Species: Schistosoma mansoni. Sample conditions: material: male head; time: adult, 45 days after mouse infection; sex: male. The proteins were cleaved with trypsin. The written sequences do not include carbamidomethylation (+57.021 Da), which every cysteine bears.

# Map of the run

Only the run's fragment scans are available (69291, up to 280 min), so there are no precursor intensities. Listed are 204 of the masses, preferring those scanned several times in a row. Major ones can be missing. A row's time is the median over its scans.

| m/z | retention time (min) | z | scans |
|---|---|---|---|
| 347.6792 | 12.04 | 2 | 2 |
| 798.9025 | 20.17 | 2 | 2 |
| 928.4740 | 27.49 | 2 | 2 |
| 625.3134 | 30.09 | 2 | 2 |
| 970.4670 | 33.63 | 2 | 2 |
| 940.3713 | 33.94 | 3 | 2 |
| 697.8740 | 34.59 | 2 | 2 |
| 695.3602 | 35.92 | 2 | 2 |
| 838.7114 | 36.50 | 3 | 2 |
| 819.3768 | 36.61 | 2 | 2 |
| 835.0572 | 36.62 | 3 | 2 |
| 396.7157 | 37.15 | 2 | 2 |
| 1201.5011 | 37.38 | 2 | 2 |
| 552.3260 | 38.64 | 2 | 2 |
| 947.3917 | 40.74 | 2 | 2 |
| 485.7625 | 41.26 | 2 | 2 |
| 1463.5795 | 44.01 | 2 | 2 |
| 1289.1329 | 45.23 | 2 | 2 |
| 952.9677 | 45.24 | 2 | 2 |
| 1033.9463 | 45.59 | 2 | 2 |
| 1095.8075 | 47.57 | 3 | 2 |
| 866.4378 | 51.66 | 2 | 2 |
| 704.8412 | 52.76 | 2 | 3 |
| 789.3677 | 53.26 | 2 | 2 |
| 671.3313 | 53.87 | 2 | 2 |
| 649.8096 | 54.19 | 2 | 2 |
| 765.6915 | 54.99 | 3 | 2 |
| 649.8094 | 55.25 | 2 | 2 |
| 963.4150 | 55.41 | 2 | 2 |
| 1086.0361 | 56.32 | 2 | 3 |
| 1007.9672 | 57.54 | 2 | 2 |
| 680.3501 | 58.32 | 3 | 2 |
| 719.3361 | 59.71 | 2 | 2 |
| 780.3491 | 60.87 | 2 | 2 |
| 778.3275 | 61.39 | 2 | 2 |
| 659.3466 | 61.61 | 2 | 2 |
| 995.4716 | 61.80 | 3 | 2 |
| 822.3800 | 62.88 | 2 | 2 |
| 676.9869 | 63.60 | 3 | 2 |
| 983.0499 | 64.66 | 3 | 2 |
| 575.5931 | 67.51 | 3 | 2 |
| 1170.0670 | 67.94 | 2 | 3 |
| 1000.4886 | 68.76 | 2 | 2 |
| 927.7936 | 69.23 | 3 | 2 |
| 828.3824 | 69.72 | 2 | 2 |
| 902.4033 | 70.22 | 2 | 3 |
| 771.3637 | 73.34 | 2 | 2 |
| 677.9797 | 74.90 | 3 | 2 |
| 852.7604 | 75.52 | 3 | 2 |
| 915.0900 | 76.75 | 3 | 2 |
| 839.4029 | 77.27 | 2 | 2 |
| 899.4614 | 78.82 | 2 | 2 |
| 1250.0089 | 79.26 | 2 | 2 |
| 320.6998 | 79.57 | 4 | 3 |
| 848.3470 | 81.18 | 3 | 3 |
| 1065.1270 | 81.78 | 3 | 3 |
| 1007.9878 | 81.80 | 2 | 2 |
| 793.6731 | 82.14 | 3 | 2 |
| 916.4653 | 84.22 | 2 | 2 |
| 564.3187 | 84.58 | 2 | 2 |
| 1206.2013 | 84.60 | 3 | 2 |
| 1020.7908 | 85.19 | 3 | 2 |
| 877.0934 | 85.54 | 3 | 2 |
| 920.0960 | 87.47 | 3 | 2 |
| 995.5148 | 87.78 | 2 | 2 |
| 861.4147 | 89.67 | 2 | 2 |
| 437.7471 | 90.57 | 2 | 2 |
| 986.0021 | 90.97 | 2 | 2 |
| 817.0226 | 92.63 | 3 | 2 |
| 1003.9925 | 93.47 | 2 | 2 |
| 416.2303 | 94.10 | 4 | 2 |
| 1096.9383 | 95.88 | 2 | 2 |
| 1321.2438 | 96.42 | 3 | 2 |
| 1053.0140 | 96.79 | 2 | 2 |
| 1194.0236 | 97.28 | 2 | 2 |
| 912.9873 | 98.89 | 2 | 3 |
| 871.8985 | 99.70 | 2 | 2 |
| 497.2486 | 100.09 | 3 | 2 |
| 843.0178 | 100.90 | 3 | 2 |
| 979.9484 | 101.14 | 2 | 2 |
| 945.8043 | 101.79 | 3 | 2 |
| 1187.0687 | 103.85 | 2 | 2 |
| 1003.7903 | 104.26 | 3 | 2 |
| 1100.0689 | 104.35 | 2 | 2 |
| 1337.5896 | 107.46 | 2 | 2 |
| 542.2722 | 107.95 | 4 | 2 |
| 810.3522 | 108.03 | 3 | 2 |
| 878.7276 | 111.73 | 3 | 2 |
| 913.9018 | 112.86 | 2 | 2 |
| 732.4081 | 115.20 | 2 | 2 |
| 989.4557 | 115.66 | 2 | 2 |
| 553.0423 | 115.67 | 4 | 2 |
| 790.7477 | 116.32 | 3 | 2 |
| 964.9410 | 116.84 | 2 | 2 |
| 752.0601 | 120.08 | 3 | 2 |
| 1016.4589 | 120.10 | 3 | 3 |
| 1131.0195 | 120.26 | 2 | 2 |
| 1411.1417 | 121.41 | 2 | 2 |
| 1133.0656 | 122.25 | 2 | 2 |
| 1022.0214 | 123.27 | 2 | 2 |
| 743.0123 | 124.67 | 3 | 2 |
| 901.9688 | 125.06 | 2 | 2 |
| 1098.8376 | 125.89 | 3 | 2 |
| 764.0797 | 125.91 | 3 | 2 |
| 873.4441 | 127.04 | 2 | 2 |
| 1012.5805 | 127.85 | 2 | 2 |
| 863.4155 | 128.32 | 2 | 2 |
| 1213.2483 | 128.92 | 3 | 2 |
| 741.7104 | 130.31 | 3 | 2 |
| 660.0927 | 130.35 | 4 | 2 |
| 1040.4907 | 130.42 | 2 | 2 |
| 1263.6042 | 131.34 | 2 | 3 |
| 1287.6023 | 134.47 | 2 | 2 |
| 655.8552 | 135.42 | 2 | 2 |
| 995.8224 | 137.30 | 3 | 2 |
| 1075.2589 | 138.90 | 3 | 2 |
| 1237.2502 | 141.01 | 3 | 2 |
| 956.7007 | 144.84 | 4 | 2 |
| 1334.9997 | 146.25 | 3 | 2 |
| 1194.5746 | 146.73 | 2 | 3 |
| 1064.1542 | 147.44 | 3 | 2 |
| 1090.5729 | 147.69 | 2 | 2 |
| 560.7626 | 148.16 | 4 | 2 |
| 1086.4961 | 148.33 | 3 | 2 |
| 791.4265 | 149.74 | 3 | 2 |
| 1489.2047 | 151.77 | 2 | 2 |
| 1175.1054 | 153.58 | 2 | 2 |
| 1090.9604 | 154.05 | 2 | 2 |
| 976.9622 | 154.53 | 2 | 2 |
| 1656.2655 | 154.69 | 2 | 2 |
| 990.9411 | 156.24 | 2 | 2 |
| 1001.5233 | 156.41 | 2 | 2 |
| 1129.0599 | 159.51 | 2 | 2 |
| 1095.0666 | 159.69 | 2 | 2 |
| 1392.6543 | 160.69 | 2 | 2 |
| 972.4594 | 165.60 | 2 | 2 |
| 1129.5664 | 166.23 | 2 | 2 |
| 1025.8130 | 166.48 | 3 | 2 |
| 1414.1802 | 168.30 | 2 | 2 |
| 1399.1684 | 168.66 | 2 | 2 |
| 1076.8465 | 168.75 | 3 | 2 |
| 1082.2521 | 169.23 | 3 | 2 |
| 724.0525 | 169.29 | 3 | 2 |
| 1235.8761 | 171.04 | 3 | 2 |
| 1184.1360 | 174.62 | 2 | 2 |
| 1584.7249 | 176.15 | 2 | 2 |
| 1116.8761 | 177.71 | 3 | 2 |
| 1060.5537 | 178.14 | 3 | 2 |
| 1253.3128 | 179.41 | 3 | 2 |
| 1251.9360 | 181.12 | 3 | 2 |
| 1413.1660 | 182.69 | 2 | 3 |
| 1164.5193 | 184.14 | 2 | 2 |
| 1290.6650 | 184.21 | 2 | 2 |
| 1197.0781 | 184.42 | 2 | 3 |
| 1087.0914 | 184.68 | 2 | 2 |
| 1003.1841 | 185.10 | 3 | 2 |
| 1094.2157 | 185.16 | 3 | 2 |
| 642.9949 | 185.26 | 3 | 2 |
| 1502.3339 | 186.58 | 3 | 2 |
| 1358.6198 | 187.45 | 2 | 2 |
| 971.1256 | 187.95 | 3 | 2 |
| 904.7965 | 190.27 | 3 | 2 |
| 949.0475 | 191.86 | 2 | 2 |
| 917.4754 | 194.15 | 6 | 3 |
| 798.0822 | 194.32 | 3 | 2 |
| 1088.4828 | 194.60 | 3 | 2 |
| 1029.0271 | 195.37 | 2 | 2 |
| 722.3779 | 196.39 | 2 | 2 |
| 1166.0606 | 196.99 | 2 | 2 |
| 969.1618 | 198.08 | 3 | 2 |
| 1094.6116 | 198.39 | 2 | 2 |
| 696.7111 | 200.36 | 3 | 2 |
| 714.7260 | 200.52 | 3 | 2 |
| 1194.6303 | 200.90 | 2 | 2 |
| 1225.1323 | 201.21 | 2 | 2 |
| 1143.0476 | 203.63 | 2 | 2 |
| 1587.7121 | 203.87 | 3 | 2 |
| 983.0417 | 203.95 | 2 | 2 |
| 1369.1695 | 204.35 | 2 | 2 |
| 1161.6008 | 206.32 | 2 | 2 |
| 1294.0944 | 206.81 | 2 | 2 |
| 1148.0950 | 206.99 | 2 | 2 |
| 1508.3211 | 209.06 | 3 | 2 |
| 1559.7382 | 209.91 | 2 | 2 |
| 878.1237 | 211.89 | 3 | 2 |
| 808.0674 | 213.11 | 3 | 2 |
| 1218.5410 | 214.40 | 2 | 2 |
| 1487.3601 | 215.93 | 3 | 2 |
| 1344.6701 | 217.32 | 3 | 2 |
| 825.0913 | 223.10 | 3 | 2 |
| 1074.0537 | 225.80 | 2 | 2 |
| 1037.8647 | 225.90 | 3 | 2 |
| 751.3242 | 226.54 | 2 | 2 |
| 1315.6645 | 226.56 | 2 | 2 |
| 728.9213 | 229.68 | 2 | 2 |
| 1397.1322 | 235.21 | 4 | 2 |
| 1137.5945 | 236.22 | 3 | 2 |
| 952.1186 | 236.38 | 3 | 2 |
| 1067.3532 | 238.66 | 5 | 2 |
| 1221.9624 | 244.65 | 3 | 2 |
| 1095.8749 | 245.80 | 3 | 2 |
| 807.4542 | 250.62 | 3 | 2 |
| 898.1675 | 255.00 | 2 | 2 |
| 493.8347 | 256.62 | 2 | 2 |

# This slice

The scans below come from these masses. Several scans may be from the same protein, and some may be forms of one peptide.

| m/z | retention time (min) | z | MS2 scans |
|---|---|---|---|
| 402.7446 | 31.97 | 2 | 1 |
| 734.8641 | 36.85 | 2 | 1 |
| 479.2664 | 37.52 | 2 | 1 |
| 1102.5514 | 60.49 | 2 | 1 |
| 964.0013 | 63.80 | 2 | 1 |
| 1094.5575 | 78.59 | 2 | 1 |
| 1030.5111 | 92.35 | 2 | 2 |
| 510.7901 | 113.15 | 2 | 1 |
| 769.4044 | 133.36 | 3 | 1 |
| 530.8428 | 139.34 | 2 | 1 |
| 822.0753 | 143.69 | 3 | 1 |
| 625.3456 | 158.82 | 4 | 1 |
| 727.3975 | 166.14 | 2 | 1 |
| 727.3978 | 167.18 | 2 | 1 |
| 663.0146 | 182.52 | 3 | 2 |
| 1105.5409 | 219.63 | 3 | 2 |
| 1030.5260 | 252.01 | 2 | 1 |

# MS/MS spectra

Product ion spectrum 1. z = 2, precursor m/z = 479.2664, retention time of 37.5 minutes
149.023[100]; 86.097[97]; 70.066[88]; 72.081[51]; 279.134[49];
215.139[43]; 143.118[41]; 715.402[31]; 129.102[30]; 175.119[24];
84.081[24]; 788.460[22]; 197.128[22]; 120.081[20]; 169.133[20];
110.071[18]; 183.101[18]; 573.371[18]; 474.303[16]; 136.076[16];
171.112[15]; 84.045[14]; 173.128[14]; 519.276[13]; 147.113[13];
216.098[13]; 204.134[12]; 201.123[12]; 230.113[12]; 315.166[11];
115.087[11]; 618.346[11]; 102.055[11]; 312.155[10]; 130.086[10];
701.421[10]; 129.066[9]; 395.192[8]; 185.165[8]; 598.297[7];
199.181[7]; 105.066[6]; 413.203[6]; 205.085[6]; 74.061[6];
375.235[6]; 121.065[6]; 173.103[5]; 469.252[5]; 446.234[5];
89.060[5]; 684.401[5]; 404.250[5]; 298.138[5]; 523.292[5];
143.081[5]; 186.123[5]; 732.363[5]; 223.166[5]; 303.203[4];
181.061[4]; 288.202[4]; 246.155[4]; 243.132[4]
Explained peaks: {"147.113": "y1", "204.134": "y2", "303.203": "y3", "404.250": "y4", "519.276": "y5", "618.346": "y6", "715.402": "y7", "243.132": "b2", "129.102": "y1-H2O", "130.086": "y1-NH3", "186.123": "y2-H2O", "102.055": "a1", "215.139": "a2", "312.155": "PVD internal", "413.203": "PVDT internal", "70.066": "imm(P)", "72.081": "imm(V)", "74.061": "imm(T)", "84.045": "imm(E-H2O)", "84.081": "imm(K-NH3)", "86.097": "imm(L/I)"}
Best hit: EIPVDTVGK (0.99)
Source protein: Mitochondrial import inner membrane translocase subunit TIM44 (A0A3Q0KQU6)
Looks chimeric with: AVSQVVLSR (2+), giving b2 171.112, y1 175.119, y3 375.235, y4 474.303, y5 573.371, y7 788.460

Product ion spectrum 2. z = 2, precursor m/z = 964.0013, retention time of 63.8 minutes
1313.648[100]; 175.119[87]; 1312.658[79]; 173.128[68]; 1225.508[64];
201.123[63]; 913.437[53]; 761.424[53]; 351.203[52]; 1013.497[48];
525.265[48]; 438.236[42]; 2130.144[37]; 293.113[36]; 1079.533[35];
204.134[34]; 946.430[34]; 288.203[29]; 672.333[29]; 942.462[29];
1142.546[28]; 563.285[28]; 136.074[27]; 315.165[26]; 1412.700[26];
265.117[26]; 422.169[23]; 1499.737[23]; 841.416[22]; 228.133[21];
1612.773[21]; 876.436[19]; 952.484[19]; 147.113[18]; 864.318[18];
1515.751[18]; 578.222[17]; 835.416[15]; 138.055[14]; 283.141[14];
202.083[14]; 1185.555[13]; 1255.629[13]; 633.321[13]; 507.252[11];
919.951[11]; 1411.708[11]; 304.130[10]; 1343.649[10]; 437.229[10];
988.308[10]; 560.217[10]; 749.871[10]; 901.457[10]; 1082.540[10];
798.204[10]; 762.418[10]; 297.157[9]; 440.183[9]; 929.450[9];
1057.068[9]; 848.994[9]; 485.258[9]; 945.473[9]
Explained peaks: {"147.113": "y1", "761.424": "y6", "876.436": "y7", "1013.497": "y8", "507.252": "y8++", "1142.546": "y9", "1255.629": "y10", "1312.658": "y11", "1411.708": "y12", "749.871": "y13++", "1612.773": "y14", "201.123": "b2", "173.128": "a2", "297.157": "LNS-H2O internal", "315.165": "LNS internal", "1412.700": "y12 iso1"}
Best hit: TVLNSVGIEHDSERLEK picked at isotope +1 (0.99)
Source protein: Large ribosomal subunit protein P2 (G4VFI4)

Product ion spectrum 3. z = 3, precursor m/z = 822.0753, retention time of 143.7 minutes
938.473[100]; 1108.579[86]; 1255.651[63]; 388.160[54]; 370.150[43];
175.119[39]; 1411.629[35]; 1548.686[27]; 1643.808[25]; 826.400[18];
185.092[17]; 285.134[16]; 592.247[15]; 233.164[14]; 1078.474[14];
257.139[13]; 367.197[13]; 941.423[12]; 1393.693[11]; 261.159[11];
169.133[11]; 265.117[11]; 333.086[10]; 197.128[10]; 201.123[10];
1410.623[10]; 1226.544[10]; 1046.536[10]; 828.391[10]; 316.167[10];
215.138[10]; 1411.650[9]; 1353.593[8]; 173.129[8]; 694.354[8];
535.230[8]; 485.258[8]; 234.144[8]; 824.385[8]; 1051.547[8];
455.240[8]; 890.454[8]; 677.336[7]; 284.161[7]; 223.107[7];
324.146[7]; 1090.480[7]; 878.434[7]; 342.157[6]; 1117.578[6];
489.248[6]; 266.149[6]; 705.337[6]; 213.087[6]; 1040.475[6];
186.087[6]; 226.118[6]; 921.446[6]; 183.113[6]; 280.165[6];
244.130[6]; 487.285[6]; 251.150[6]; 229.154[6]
Explained peaks: none made
Best hit: no peptide assigned
Some peaks fit a peptide that may have been co-isolated: SPVTVCGDVHGQFHDMMELFR (3+), giving y1 175.119, b2 185.092, b3 284.161, y6 826.400, y7 941.423, y8 1078.474, y11 1410.623

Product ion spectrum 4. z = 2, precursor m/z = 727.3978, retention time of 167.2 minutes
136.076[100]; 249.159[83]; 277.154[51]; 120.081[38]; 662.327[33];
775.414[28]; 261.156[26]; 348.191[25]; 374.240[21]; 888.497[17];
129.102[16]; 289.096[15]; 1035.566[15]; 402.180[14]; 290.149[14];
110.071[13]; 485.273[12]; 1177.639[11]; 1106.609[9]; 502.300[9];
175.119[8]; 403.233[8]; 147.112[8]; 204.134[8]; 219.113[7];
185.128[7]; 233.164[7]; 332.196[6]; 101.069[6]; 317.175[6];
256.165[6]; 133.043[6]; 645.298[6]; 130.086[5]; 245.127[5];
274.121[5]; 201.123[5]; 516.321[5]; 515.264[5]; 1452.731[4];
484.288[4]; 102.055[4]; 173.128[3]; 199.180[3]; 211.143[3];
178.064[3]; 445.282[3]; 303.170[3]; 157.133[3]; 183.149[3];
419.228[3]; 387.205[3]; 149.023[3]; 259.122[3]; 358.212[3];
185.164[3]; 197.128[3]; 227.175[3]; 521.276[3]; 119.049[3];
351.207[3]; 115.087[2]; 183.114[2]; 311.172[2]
Explained peaks: {"147.112": "y1", "204.134": "y2", "261.156": "y3", "374.240": "y4", "502.300": "y5", "662.327": "y6", "775.414": "y7", "888.497": "y8", "1035.566": "y9", "1106.609": "y10", "1177.639": "y11", "277.154": "b2", "348.191": "b3", "419.228": "b4", "129.102": "y1-H2O", "130.086": "y1-NH3", "485.273": "y5-NH3", "645.298": "y6-NH3", "249.159": "a2", "157.133": "LA-CO internal", "185.128": "LA internal", "199.180": "LL-CO internal", "219.113": "AF internal", "227.175": "LL internal", "256.165": "LAA internal", "274.121": "LC internal", "289.096": "CQ internal", "290.149": "AAF internal", "332.196": "AFL internal", "387.205": "LLC internal", "402.180": "LCQ internal", "403.233": "LAAF internal", "445.282": "AFLL internal", "515.264": "LLCQ internal", "120.081": "imm(F)", "133.043": "imm(C(cam))", "136.076": "imm(Y)"}
Best hit: YLAAFLLCQLGGK (0.99)
Source protein: Large ribosomal subunit protein P2 (G4VFI4)

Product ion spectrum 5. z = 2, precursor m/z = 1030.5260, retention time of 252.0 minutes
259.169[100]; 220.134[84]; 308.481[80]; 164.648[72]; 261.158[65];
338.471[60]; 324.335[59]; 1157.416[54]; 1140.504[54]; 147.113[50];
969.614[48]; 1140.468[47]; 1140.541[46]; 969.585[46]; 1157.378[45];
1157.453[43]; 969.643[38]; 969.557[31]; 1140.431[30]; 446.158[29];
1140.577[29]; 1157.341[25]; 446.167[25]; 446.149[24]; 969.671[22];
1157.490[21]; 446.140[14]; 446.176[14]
Explained peaks: none made
Best hit: no peptide assigned

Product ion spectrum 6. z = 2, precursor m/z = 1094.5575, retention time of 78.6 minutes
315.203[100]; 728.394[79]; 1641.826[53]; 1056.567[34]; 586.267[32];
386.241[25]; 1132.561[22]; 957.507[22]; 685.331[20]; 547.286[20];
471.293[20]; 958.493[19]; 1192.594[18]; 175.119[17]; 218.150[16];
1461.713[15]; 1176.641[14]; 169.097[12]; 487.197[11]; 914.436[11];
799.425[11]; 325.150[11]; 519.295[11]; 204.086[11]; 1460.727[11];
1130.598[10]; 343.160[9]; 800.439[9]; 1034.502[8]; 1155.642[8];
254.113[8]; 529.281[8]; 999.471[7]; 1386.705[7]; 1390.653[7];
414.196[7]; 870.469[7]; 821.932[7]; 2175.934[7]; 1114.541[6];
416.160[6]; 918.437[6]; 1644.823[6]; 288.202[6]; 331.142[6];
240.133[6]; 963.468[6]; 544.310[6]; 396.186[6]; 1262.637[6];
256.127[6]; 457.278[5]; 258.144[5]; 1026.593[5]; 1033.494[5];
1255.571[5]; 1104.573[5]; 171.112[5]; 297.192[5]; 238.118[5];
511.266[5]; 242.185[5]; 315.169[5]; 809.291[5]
Explained peaks: {"218.150": "y2", "315.203": "y3", "386.241": "y4", "457.278": "y5", "544.310": "y6", "728.394": "y8", "799.425": "y9", "870.469": "y10", "957.507": "y11", "1056.567": "y12", "1155.642": "y13", "1386.705": "y15", "1641.826": "y18", "242.185": "b2", "547.286": "b5", "1033.494": "b10", "1132.561": "b11", "1460.727": "b15", "1644.823": "b17", "297.192": "y3-H2O", "529.281": "b5-H2O", "1114.541": "b11-H2O", "519.295": "a5", "169.097": "AP internal", "171.112": "AV internal", "238.118": "PSA-H2O internal", "240.133": "AAP internal", "256.127": "PSA internal", "258.144": "VSA internal", "331.142": "CAV internal", "343.160": "APSS internal", "414.196": "PSSAA internal", "416.160": "PSAC internal", "487.197": "PSACA internal", "586.267": "PSACAV internal"}
Best hit: KLSSMPSACAVVSAAPSSAAPAK (0.99)
Source protein: Large ribosomal subunit protein P2 (G4VFI4)

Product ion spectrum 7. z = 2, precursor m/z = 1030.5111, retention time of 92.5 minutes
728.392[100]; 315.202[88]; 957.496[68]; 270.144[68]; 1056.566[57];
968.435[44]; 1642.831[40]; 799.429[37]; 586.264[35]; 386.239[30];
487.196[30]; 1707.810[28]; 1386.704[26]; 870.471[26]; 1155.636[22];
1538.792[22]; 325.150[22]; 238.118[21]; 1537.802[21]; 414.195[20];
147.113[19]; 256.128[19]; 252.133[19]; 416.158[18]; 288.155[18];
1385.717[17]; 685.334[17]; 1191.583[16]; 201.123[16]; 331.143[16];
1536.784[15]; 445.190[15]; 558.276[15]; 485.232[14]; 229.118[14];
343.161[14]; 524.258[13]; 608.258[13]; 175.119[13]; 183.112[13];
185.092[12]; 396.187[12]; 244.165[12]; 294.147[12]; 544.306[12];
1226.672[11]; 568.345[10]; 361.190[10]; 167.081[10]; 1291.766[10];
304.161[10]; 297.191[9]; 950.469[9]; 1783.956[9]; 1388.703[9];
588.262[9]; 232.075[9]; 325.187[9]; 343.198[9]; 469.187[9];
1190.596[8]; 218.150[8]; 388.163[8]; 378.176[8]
Relative to scan 6, this peptide measures about 128.09 Da lighter. Shared peaks include that scan's y6, y8, y9, y10, y11, y12, y13 and y15.
Explained peaks: {"147.113": "y1", "218.150": "y2", "315.202": "y3", "386.239": "y4", "544.306": "y6", "728.392": "y8", "799.429": "y9", "870.471": "y10", "957.496": "y11", "1056.566": "y12", "1155.636": "y13", "1226.672": "y14", "1386.704": "y15", "201.123": "b2", "288.155": "b3", "297.191": "y3-H2O", "183.112": "b2-H2O", "270.144": "b3-H2O", "167.081": "PS-H2O internal", "185.092": "PS internal", "232.075": "AC internal", "238.118": "PSA-H2O internal", "256.128": "PSA internal", "331.143": "CAV internal", "343.161": "APSS internal", "414.195": "PSSAA internal", "416.158": "PSAC internal", "487.196": "PSACA internal", "586.264": "PSACAV internal"}
Best hit: LSSMPSACAVVSAAPSSAAPAK (0.99)
Source protein: Large ribosomal subunit protein P2 (G4VFI4)

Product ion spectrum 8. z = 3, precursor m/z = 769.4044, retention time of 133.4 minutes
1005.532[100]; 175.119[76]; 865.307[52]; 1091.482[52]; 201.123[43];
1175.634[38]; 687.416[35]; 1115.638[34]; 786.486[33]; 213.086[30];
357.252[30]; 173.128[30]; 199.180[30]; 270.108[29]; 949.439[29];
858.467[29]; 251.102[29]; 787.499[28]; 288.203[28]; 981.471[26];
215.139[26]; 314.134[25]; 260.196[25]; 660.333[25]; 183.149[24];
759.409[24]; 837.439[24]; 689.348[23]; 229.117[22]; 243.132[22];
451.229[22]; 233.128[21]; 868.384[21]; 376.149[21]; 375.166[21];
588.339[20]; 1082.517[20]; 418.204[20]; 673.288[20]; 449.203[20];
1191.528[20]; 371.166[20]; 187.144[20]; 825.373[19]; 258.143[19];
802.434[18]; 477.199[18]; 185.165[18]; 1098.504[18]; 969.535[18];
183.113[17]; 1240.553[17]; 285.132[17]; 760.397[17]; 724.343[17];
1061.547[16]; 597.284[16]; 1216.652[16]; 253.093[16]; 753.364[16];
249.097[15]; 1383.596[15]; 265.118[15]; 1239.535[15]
Explained peaks: {"260.196": "y2", "357.252": "y3", "1115.638": "y10", "825.373": "b6", "1091.482": "b8", "199.180": "a2"}
Best hit: ILHDWCHEVPYNVLATPLK picked at isotope +1 (0.30)
Source protein: Mitochondrial import inner membrane translocase subunit TIM44 (A0A3Q0KQU6), if the peptide is right

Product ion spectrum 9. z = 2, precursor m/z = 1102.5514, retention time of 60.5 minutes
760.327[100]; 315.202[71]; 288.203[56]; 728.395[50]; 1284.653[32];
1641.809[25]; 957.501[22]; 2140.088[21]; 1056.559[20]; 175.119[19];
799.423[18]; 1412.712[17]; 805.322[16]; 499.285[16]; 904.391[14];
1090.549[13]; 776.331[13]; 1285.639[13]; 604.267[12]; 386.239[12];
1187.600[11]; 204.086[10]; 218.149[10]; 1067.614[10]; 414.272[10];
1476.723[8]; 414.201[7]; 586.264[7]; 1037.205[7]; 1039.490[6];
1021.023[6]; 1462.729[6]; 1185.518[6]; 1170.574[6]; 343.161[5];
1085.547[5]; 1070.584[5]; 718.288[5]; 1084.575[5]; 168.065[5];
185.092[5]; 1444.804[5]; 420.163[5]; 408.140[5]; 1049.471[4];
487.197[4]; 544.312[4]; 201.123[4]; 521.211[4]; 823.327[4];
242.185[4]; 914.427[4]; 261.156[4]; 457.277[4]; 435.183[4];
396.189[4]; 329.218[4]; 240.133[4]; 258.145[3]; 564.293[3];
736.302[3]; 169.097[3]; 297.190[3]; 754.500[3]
Against scan 6, the neutral mass is about 15.99 Da heavier. The peaks in common include scan 6's y4, y5, y6, y8, y9, y11, y12 and y18. Moved by the same mass: scan 6's b10 to 1049.471, b15 to 1476.723.
Explained peaks: {"218.149": "y2", "315.202": "y3", "386.239": "y4", "457.277": "y5", "544.312": "y6", "728.395": "y8", "799.423": "y9", "957.501": "y11", "1056.559": "y12", "1641.809": "y18", "242.185": "b2", "329.218": "b3", "1049.471": "b10", "1476.723": "b15", "201.123": "y2-NH3", "297.190": "y3-H2O", "499.285": "b5-CH4SO", "1412.712": "b15-CH4SO", "240.133": "AAP internal", "258.145": "VSA internal", "343.161": "APSS internal", "414.201": "PSSAA internal", "487.197": "PSACA internal", "586.264": "PSACAV internal"}
Best hit: KLSSM[+15.9949]PSACAVVSAAPSSAAPAK (0.99)
Source protein: Large ribosomal subunit protein P2 (G4VFI4)

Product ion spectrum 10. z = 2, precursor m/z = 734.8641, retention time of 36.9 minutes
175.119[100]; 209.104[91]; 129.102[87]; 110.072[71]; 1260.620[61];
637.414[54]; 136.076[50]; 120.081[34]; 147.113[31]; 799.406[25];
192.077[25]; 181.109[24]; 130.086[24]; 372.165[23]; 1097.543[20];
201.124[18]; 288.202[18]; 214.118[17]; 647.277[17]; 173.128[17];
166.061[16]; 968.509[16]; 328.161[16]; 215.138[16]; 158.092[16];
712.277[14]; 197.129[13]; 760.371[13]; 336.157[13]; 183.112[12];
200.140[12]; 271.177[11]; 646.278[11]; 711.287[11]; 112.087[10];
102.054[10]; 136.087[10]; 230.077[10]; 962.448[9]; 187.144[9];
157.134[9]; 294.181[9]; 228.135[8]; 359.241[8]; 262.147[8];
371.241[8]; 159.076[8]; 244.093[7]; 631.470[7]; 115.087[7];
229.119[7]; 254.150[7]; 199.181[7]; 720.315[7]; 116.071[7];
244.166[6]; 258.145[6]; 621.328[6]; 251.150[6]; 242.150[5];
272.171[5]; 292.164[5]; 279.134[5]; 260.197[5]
Explained peaks: {"175.119": "y1", "288.202": "y2", "637.414": "y5", "968.509": "y8", "1097.543": "y9", "1260.620": "y10", "209.104": "b2", "372.165": "b3", "158.092": "y1-NH3", "271.177": "y2-NH3", "181.109": "a2", "251.150": "HL internal", "102.054": "imm(E)", "110.072": "imm(H)", "112.087": "imm(R-NH3)", "136.076": "imm(Y)"}
Best hit: AHYEESDHLVIR (0.99)
Source protein: Mitochondrial import inner membrane translocase subunit TIM44 (A0A3Q0KQU6)

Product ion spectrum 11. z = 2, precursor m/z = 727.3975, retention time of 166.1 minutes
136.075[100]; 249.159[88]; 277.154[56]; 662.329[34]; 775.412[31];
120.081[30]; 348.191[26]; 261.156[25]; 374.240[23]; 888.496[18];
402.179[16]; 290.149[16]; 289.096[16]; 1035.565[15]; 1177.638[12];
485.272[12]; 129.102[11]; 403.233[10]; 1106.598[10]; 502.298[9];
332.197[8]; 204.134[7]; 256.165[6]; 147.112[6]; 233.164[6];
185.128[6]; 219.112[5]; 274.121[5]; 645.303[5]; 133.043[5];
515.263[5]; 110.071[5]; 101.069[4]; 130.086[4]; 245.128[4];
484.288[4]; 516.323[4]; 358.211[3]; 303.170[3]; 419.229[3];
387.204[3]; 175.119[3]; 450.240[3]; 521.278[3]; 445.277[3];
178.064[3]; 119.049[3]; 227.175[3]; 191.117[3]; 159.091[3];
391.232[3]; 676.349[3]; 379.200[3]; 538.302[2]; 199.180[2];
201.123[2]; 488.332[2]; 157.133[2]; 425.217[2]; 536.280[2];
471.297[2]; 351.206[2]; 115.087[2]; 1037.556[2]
Same precursor as scan 4. Recurring here: scan 4's y4, y5, y6, y7, y8, y9, y10 and y11.
Explained peaks: {"147.112": "y1", "204.134": "y2", "261.156": "y3", "374.240": "y4", "502.298": "y5", "662.329": "y6", "775.412": "y7", "888.496": "y8", "1035.565": "y9", "1106.598": "y10", "1177.638": "y11", "277.154": "b2", "348.191": "b3", "419.229": "b4", "129.102": "y1-H2O", "130.086": "y1-NH3", "485.272": "y5-NH3", "645.303": "y6-NH3", "249.159": "a2", "391.232": "a4", "157.133": "LA-CO internal", "185.128": "LA internal", "191.117": "AF-CO internal", "199.180": "LL-CO internal", "219.112": "AF internal", "227.175": "LL internal", "256.165": "LAA internal", "274.121": "LC internal", "289.096": "CQ internal", "290.149": "AAF internal", "332.197": "AFL internal", "387.204": "LLC internal", "402.179": "LCQ internal", "403.233": "LAAF internal", "445.277": "AFLL internal", "515.263": "LLCQ internal", "120.081": "imm(F)", "133.043": "imm(C(cam))", "136.075": "imm(Y)"}
Best hit: YLAAFLLCQLGGK (0.99)
Source protein: Large ribosomal subunit protein P2 (G4VFI4)

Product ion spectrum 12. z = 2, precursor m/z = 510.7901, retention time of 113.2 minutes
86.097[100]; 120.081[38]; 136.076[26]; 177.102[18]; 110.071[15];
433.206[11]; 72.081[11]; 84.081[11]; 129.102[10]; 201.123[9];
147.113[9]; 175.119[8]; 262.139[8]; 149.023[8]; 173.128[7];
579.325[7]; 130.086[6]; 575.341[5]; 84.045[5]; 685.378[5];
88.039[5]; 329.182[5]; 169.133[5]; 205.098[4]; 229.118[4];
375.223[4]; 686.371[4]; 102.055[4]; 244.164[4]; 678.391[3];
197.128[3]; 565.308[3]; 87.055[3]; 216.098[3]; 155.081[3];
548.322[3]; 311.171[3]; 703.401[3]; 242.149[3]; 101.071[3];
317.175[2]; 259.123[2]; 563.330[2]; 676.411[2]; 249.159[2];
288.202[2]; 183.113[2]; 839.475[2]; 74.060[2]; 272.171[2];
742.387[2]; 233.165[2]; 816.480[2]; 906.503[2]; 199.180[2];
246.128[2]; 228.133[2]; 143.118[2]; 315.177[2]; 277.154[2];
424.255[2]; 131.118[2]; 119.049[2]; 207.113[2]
Explained peaks: {"147.113": "y1", "262.139": "y2", "375.223": "y3", "575.341": "y5", "703.401": "y6", "816.480": "y7", "205.098": "b2", "129.102": "y1-H2O", "130.086": "y1-NH3", "685.378": "y6-H2O", "686.371": "y6-NH3", "177.102": "a2", "173.128": "SL-CO internal", "183.113": "SL-H2O internal", "201.123": "SL internal", "216.098": "QS internal", "229.118": "ID internal", "242.149": "IQ internal", "311.171": "IQS-H2O internal", "329.182": "IQS internal", "84.045": "imm(Q-NH3)", "84.081": "imm(K-NH3)", "86.097": "imm(L/I)", "88.039": "imm(D)", "101.071": "imm(Q)", "120.081": "imm(F)"}
Best hit: GFIQSLIDK (0.99)
Source protein: Mitochondrial import inner membrane translocase subunit TIM44 (A0A3Q0KQU6)

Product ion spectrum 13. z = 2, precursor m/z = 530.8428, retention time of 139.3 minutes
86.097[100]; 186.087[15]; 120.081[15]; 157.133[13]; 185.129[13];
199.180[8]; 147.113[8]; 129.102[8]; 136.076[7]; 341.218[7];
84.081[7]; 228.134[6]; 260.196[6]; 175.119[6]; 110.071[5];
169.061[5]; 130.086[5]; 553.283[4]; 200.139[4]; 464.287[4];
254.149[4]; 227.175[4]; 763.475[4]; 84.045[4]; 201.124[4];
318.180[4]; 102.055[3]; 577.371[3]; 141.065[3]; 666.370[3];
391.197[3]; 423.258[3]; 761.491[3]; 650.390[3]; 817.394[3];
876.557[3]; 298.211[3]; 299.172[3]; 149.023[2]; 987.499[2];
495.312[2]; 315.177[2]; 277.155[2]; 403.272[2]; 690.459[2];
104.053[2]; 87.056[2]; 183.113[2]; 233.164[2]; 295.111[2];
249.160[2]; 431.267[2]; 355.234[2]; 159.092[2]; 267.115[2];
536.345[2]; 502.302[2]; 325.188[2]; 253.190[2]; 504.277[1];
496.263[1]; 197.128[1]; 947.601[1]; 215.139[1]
Explained peaks: {"147.113": "y1", "260.196": "y2", "423.258": "y3", "536.345": "y4", "650.390": "y5", "763.475": "y6", "876.557": "y7", "947.601": "y8", "185.129": "b2", "298.211": "b3", "129.102": "y1-H2O", "130.086": "y1-NH3", "157.133": "a2", "199.180": "LL-CO internal", "200.139": "LN-CO internal", "227.175": "LL internal", "228.134": "LN internal", "249.160": "LY-CO internal", "277.155": "LY internal", "341.218": "LLN internal", "391.197": "NLY internal", "84.081": "imm(K-NH3)", "86.097": "imm(L/I)", "87.056": "imm(N)", "136.076": "imm(Y)"}
Best hit: IALLNLYLK (0.99)
Source protein: ATP-dependent zinc metalloprotease YME1 homolog (P46508)

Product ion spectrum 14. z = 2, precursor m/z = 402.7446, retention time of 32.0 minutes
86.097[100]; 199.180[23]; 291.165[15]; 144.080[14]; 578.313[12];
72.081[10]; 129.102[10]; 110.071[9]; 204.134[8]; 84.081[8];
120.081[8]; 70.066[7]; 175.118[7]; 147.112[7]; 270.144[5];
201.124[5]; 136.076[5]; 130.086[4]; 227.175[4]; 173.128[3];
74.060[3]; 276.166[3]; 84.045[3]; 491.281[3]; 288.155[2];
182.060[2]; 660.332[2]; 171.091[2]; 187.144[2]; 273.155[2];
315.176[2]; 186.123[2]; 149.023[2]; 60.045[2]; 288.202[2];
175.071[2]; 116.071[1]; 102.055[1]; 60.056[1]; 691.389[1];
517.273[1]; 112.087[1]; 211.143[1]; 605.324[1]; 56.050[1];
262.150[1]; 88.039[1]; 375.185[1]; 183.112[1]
Explained peaks: {"147.112": "y1", "204.134": "y2", "291.165": "y3", "491.281": "y5", "578.313": "y6", "691.389": "y7", "227.175": "b2", "129.102": "y1-H2O", "130.086": "y1-NH3", "186.123": "y2-H2O", "273.155": "y3-H2O", "199.180": "a2", "173.128": "LS-CO internal", "175.071": "SS internal", "183.112": "LS-H2O internal", "201.124": "LS internal", "270.144": "LSS-H2O internal", "288.155": "LSS internal", "375.185": "SSLS internal", "60.045": "imm(S)", "84.081": "imm(K-NH3)", "86.097": "imm(L/I)"}
Best hit: LLSSLSGK (0.99)
Source protein: Large ribosomal subunit protein P2 (G4VFI4)

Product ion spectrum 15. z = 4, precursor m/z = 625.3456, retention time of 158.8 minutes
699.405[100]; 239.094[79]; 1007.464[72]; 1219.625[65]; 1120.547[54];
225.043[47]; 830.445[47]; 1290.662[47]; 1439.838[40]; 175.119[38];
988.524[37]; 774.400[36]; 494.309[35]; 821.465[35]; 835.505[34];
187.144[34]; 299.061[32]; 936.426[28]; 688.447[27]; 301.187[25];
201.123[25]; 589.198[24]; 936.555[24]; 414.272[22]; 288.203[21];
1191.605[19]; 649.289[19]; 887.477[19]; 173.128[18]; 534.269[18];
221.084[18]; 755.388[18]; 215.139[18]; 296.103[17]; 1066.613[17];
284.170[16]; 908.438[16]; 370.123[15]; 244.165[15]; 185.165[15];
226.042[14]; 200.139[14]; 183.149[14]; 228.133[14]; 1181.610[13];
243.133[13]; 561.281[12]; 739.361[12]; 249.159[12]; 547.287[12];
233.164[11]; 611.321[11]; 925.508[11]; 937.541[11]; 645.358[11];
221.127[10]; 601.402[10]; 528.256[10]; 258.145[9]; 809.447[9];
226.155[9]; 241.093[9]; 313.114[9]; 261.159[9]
Explained peaks: {"284.170": "y2", "494.309": "y4", "809.447": "y7", "258.145": "b3", "936.426": "b9", "1007.464": "b10", "1120.547": "b11", "1219.625": "b12", "1290.662": "b13", "908.438": "a9"}
Best hit: VSAFHEAGHALVALLTADSIPLHK picked at isotope +1 (0.85)
Source protein: ATP-dependent zinc metalloprotease YME1 homolog (P46508)

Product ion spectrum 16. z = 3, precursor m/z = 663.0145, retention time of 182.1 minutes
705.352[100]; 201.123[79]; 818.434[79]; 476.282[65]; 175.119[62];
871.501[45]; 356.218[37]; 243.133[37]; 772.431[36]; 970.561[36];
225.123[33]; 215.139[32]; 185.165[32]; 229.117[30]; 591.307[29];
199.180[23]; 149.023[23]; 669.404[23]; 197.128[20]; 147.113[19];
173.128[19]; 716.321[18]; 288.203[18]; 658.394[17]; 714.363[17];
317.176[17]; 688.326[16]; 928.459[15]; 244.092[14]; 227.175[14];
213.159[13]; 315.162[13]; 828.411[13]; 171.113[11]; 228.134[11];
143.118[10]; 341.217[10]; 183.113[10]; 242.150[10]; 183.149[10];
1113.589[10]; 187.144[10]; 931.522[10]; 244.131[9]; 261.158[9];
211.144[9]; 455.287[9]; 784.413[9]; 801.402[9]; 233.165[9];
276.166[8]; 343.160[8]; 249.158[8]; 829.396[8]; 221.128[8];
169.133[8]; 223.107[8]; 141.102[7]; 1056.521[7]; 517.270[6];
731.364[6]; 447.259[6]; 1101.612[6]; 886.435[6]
Explained peaks: {"175.119": "y1", "276.166": "y2", "476.282": "y4", "591.307": "y5", "705.352": "y6", "818.434": "y7", "931.522": "y8", "229.117": "b2", "714.363": "b6", "928.459": "b8", "1056.521": "b9", "688.326": "y6-NH3", "801.402": "y7-NH3", "201.123": "a2", "187.144": "LT-CO internal", "197.128": "LT-H2O internal", "199.180": "LI-CO internal", "215.139": "LT internal", "227.175": "LI internal", "228.134": "LN internal", "242.150": "QL internal", "244.092": "DQ internal", "244.131": "DK internal", "341.217": "LLN internal", "343.160": "VDQ internal"}
Best hit: DLIDKEVDQLLNDSLTR (0.99)
Source protein: ATP-dependent zinc metalloprotease YME1 homolog (P46508)

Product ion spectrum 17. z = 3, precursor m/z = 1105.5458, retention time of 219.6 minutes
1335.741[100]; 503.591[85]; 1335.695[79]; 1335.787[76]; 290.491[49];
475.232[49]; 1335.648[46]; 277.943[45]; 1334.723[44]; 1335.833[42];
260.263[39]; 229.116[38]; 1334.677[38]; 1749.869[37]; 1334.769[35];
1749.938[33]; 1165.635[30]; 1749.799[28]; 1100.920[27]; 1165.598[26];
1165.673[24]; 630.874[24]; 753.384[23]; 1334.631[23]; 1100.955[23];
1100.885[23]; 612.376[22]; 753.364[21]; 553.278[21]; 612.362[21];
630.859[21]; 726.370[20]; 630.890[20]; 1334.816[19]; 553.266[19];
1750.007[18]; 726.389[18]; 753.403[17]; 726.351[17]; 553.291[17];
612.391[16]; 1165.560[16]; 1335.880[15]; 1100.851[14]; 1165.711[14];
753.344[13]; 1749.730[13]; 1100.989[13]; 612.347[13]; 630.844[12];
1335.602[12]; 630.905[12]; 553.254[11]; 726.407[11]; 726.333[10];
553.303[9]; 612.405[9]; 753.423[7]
Explained peaks: none made
Best hit: not identified

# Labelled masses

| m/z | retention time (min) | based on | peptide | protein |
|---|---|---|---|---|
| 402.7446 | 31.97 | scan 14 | LLSSLSGK | Large ribosomal subunit protein P2 (G4VFI4) |
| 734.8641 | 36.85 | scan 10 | AHYEESDHLVIR | Mitochondrial import inner membrane translocase subunit TIM44 (A0A3Q0KQU6) |
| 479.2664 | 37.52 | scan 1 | EIPVDTVGK | Mitochondrial import inner membrane translocase subunit TIM44 (A0A3Q0KQU6) |
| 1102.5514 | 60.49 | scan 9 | KLSSM[+15.9949]PSACAVVSAAPSSAAPAK | Large ribosomal subunit protein P2 (G4VFI4) |
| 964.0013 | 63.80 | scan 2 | TVLNSVGIEHDSERLEK picked at isotope +1 | Large ribosomal subunit protein P2 (G4VFI4) |
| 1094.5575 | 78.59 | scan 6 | KLSSMPSACAVVSAAPSSAAPAK | Large ribosomal subunit protein P2 (G4VFI4) |
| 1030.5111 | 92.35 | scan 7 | LSSMPSACAVVSAAPSSAAPAK | Large ribosomal subunit protein P2 (G4VFI4) |
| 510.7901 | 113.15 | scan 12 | GFIQSLIDK | Mitochondrial import inner membrane translocase subunit TIM44 (A0A3Q0KQU6) |
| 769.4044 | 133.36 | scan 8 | ILHDWCHEVPYNVLATPLK picked at isotope +1 (only a guess) | Mitochondrial import inner membrane translocase subunit TIM44 (A0A3Q0KQU6), if the peptide is right |
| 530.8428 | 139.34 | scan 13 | IALLNLYLK | ATP-dependent zinc metalloprotease YME1 homolog (P46508) |
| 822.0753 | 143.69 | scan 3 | unknown | - |
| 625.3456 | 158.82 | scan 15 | VSAFHEAGHALVALLTADSIPLHK picked at isotope +1 | ATP-dependent zinc metalloprotease YME1 homolog (P46508) |
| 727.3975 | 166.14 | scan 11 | YLAAFLLCQLGGK | Large ribosomal subunit protein P2 (G4VFI4) |
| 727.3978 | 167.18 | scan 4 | YLAAFLLCQLGGK | Large ribosomal subunit protein P2 (G4VFI4) |
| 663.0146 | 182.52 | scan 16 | DLIDKEVDQLLNDSLTR | ATP-dependent zinc metalloprotease YME1 homolog (P46508) |
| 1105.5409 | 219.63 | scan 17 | unknown | - |
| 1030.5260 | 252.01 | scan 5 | unknown | - |

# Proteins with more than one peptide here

- Scans 1, 10 and 12: 3 peptides of Mitochondrial import inner membrane translocase subunit TIM44 (A0A3Q0KQU6). These scans cover residues 34-42, 86-94 and 228-239 of its 417 residues. Scan 8 may belong here too.
- Scans 2, 4, 6, 7, 9, 11 and 14: 5 peptides of Large ribosomal subunit protein P2 (G4VFI4). These scans cover residues 3-15, 25-49 and 61-83 of its 114 residues.
- Scans 13, 15 and 16: 3 peptides of ATP-dependent zinc metalloprotease YME1 homolog (P46508). These scans cover residues 340-348, 421-444 and 543-559 of its 662 residues.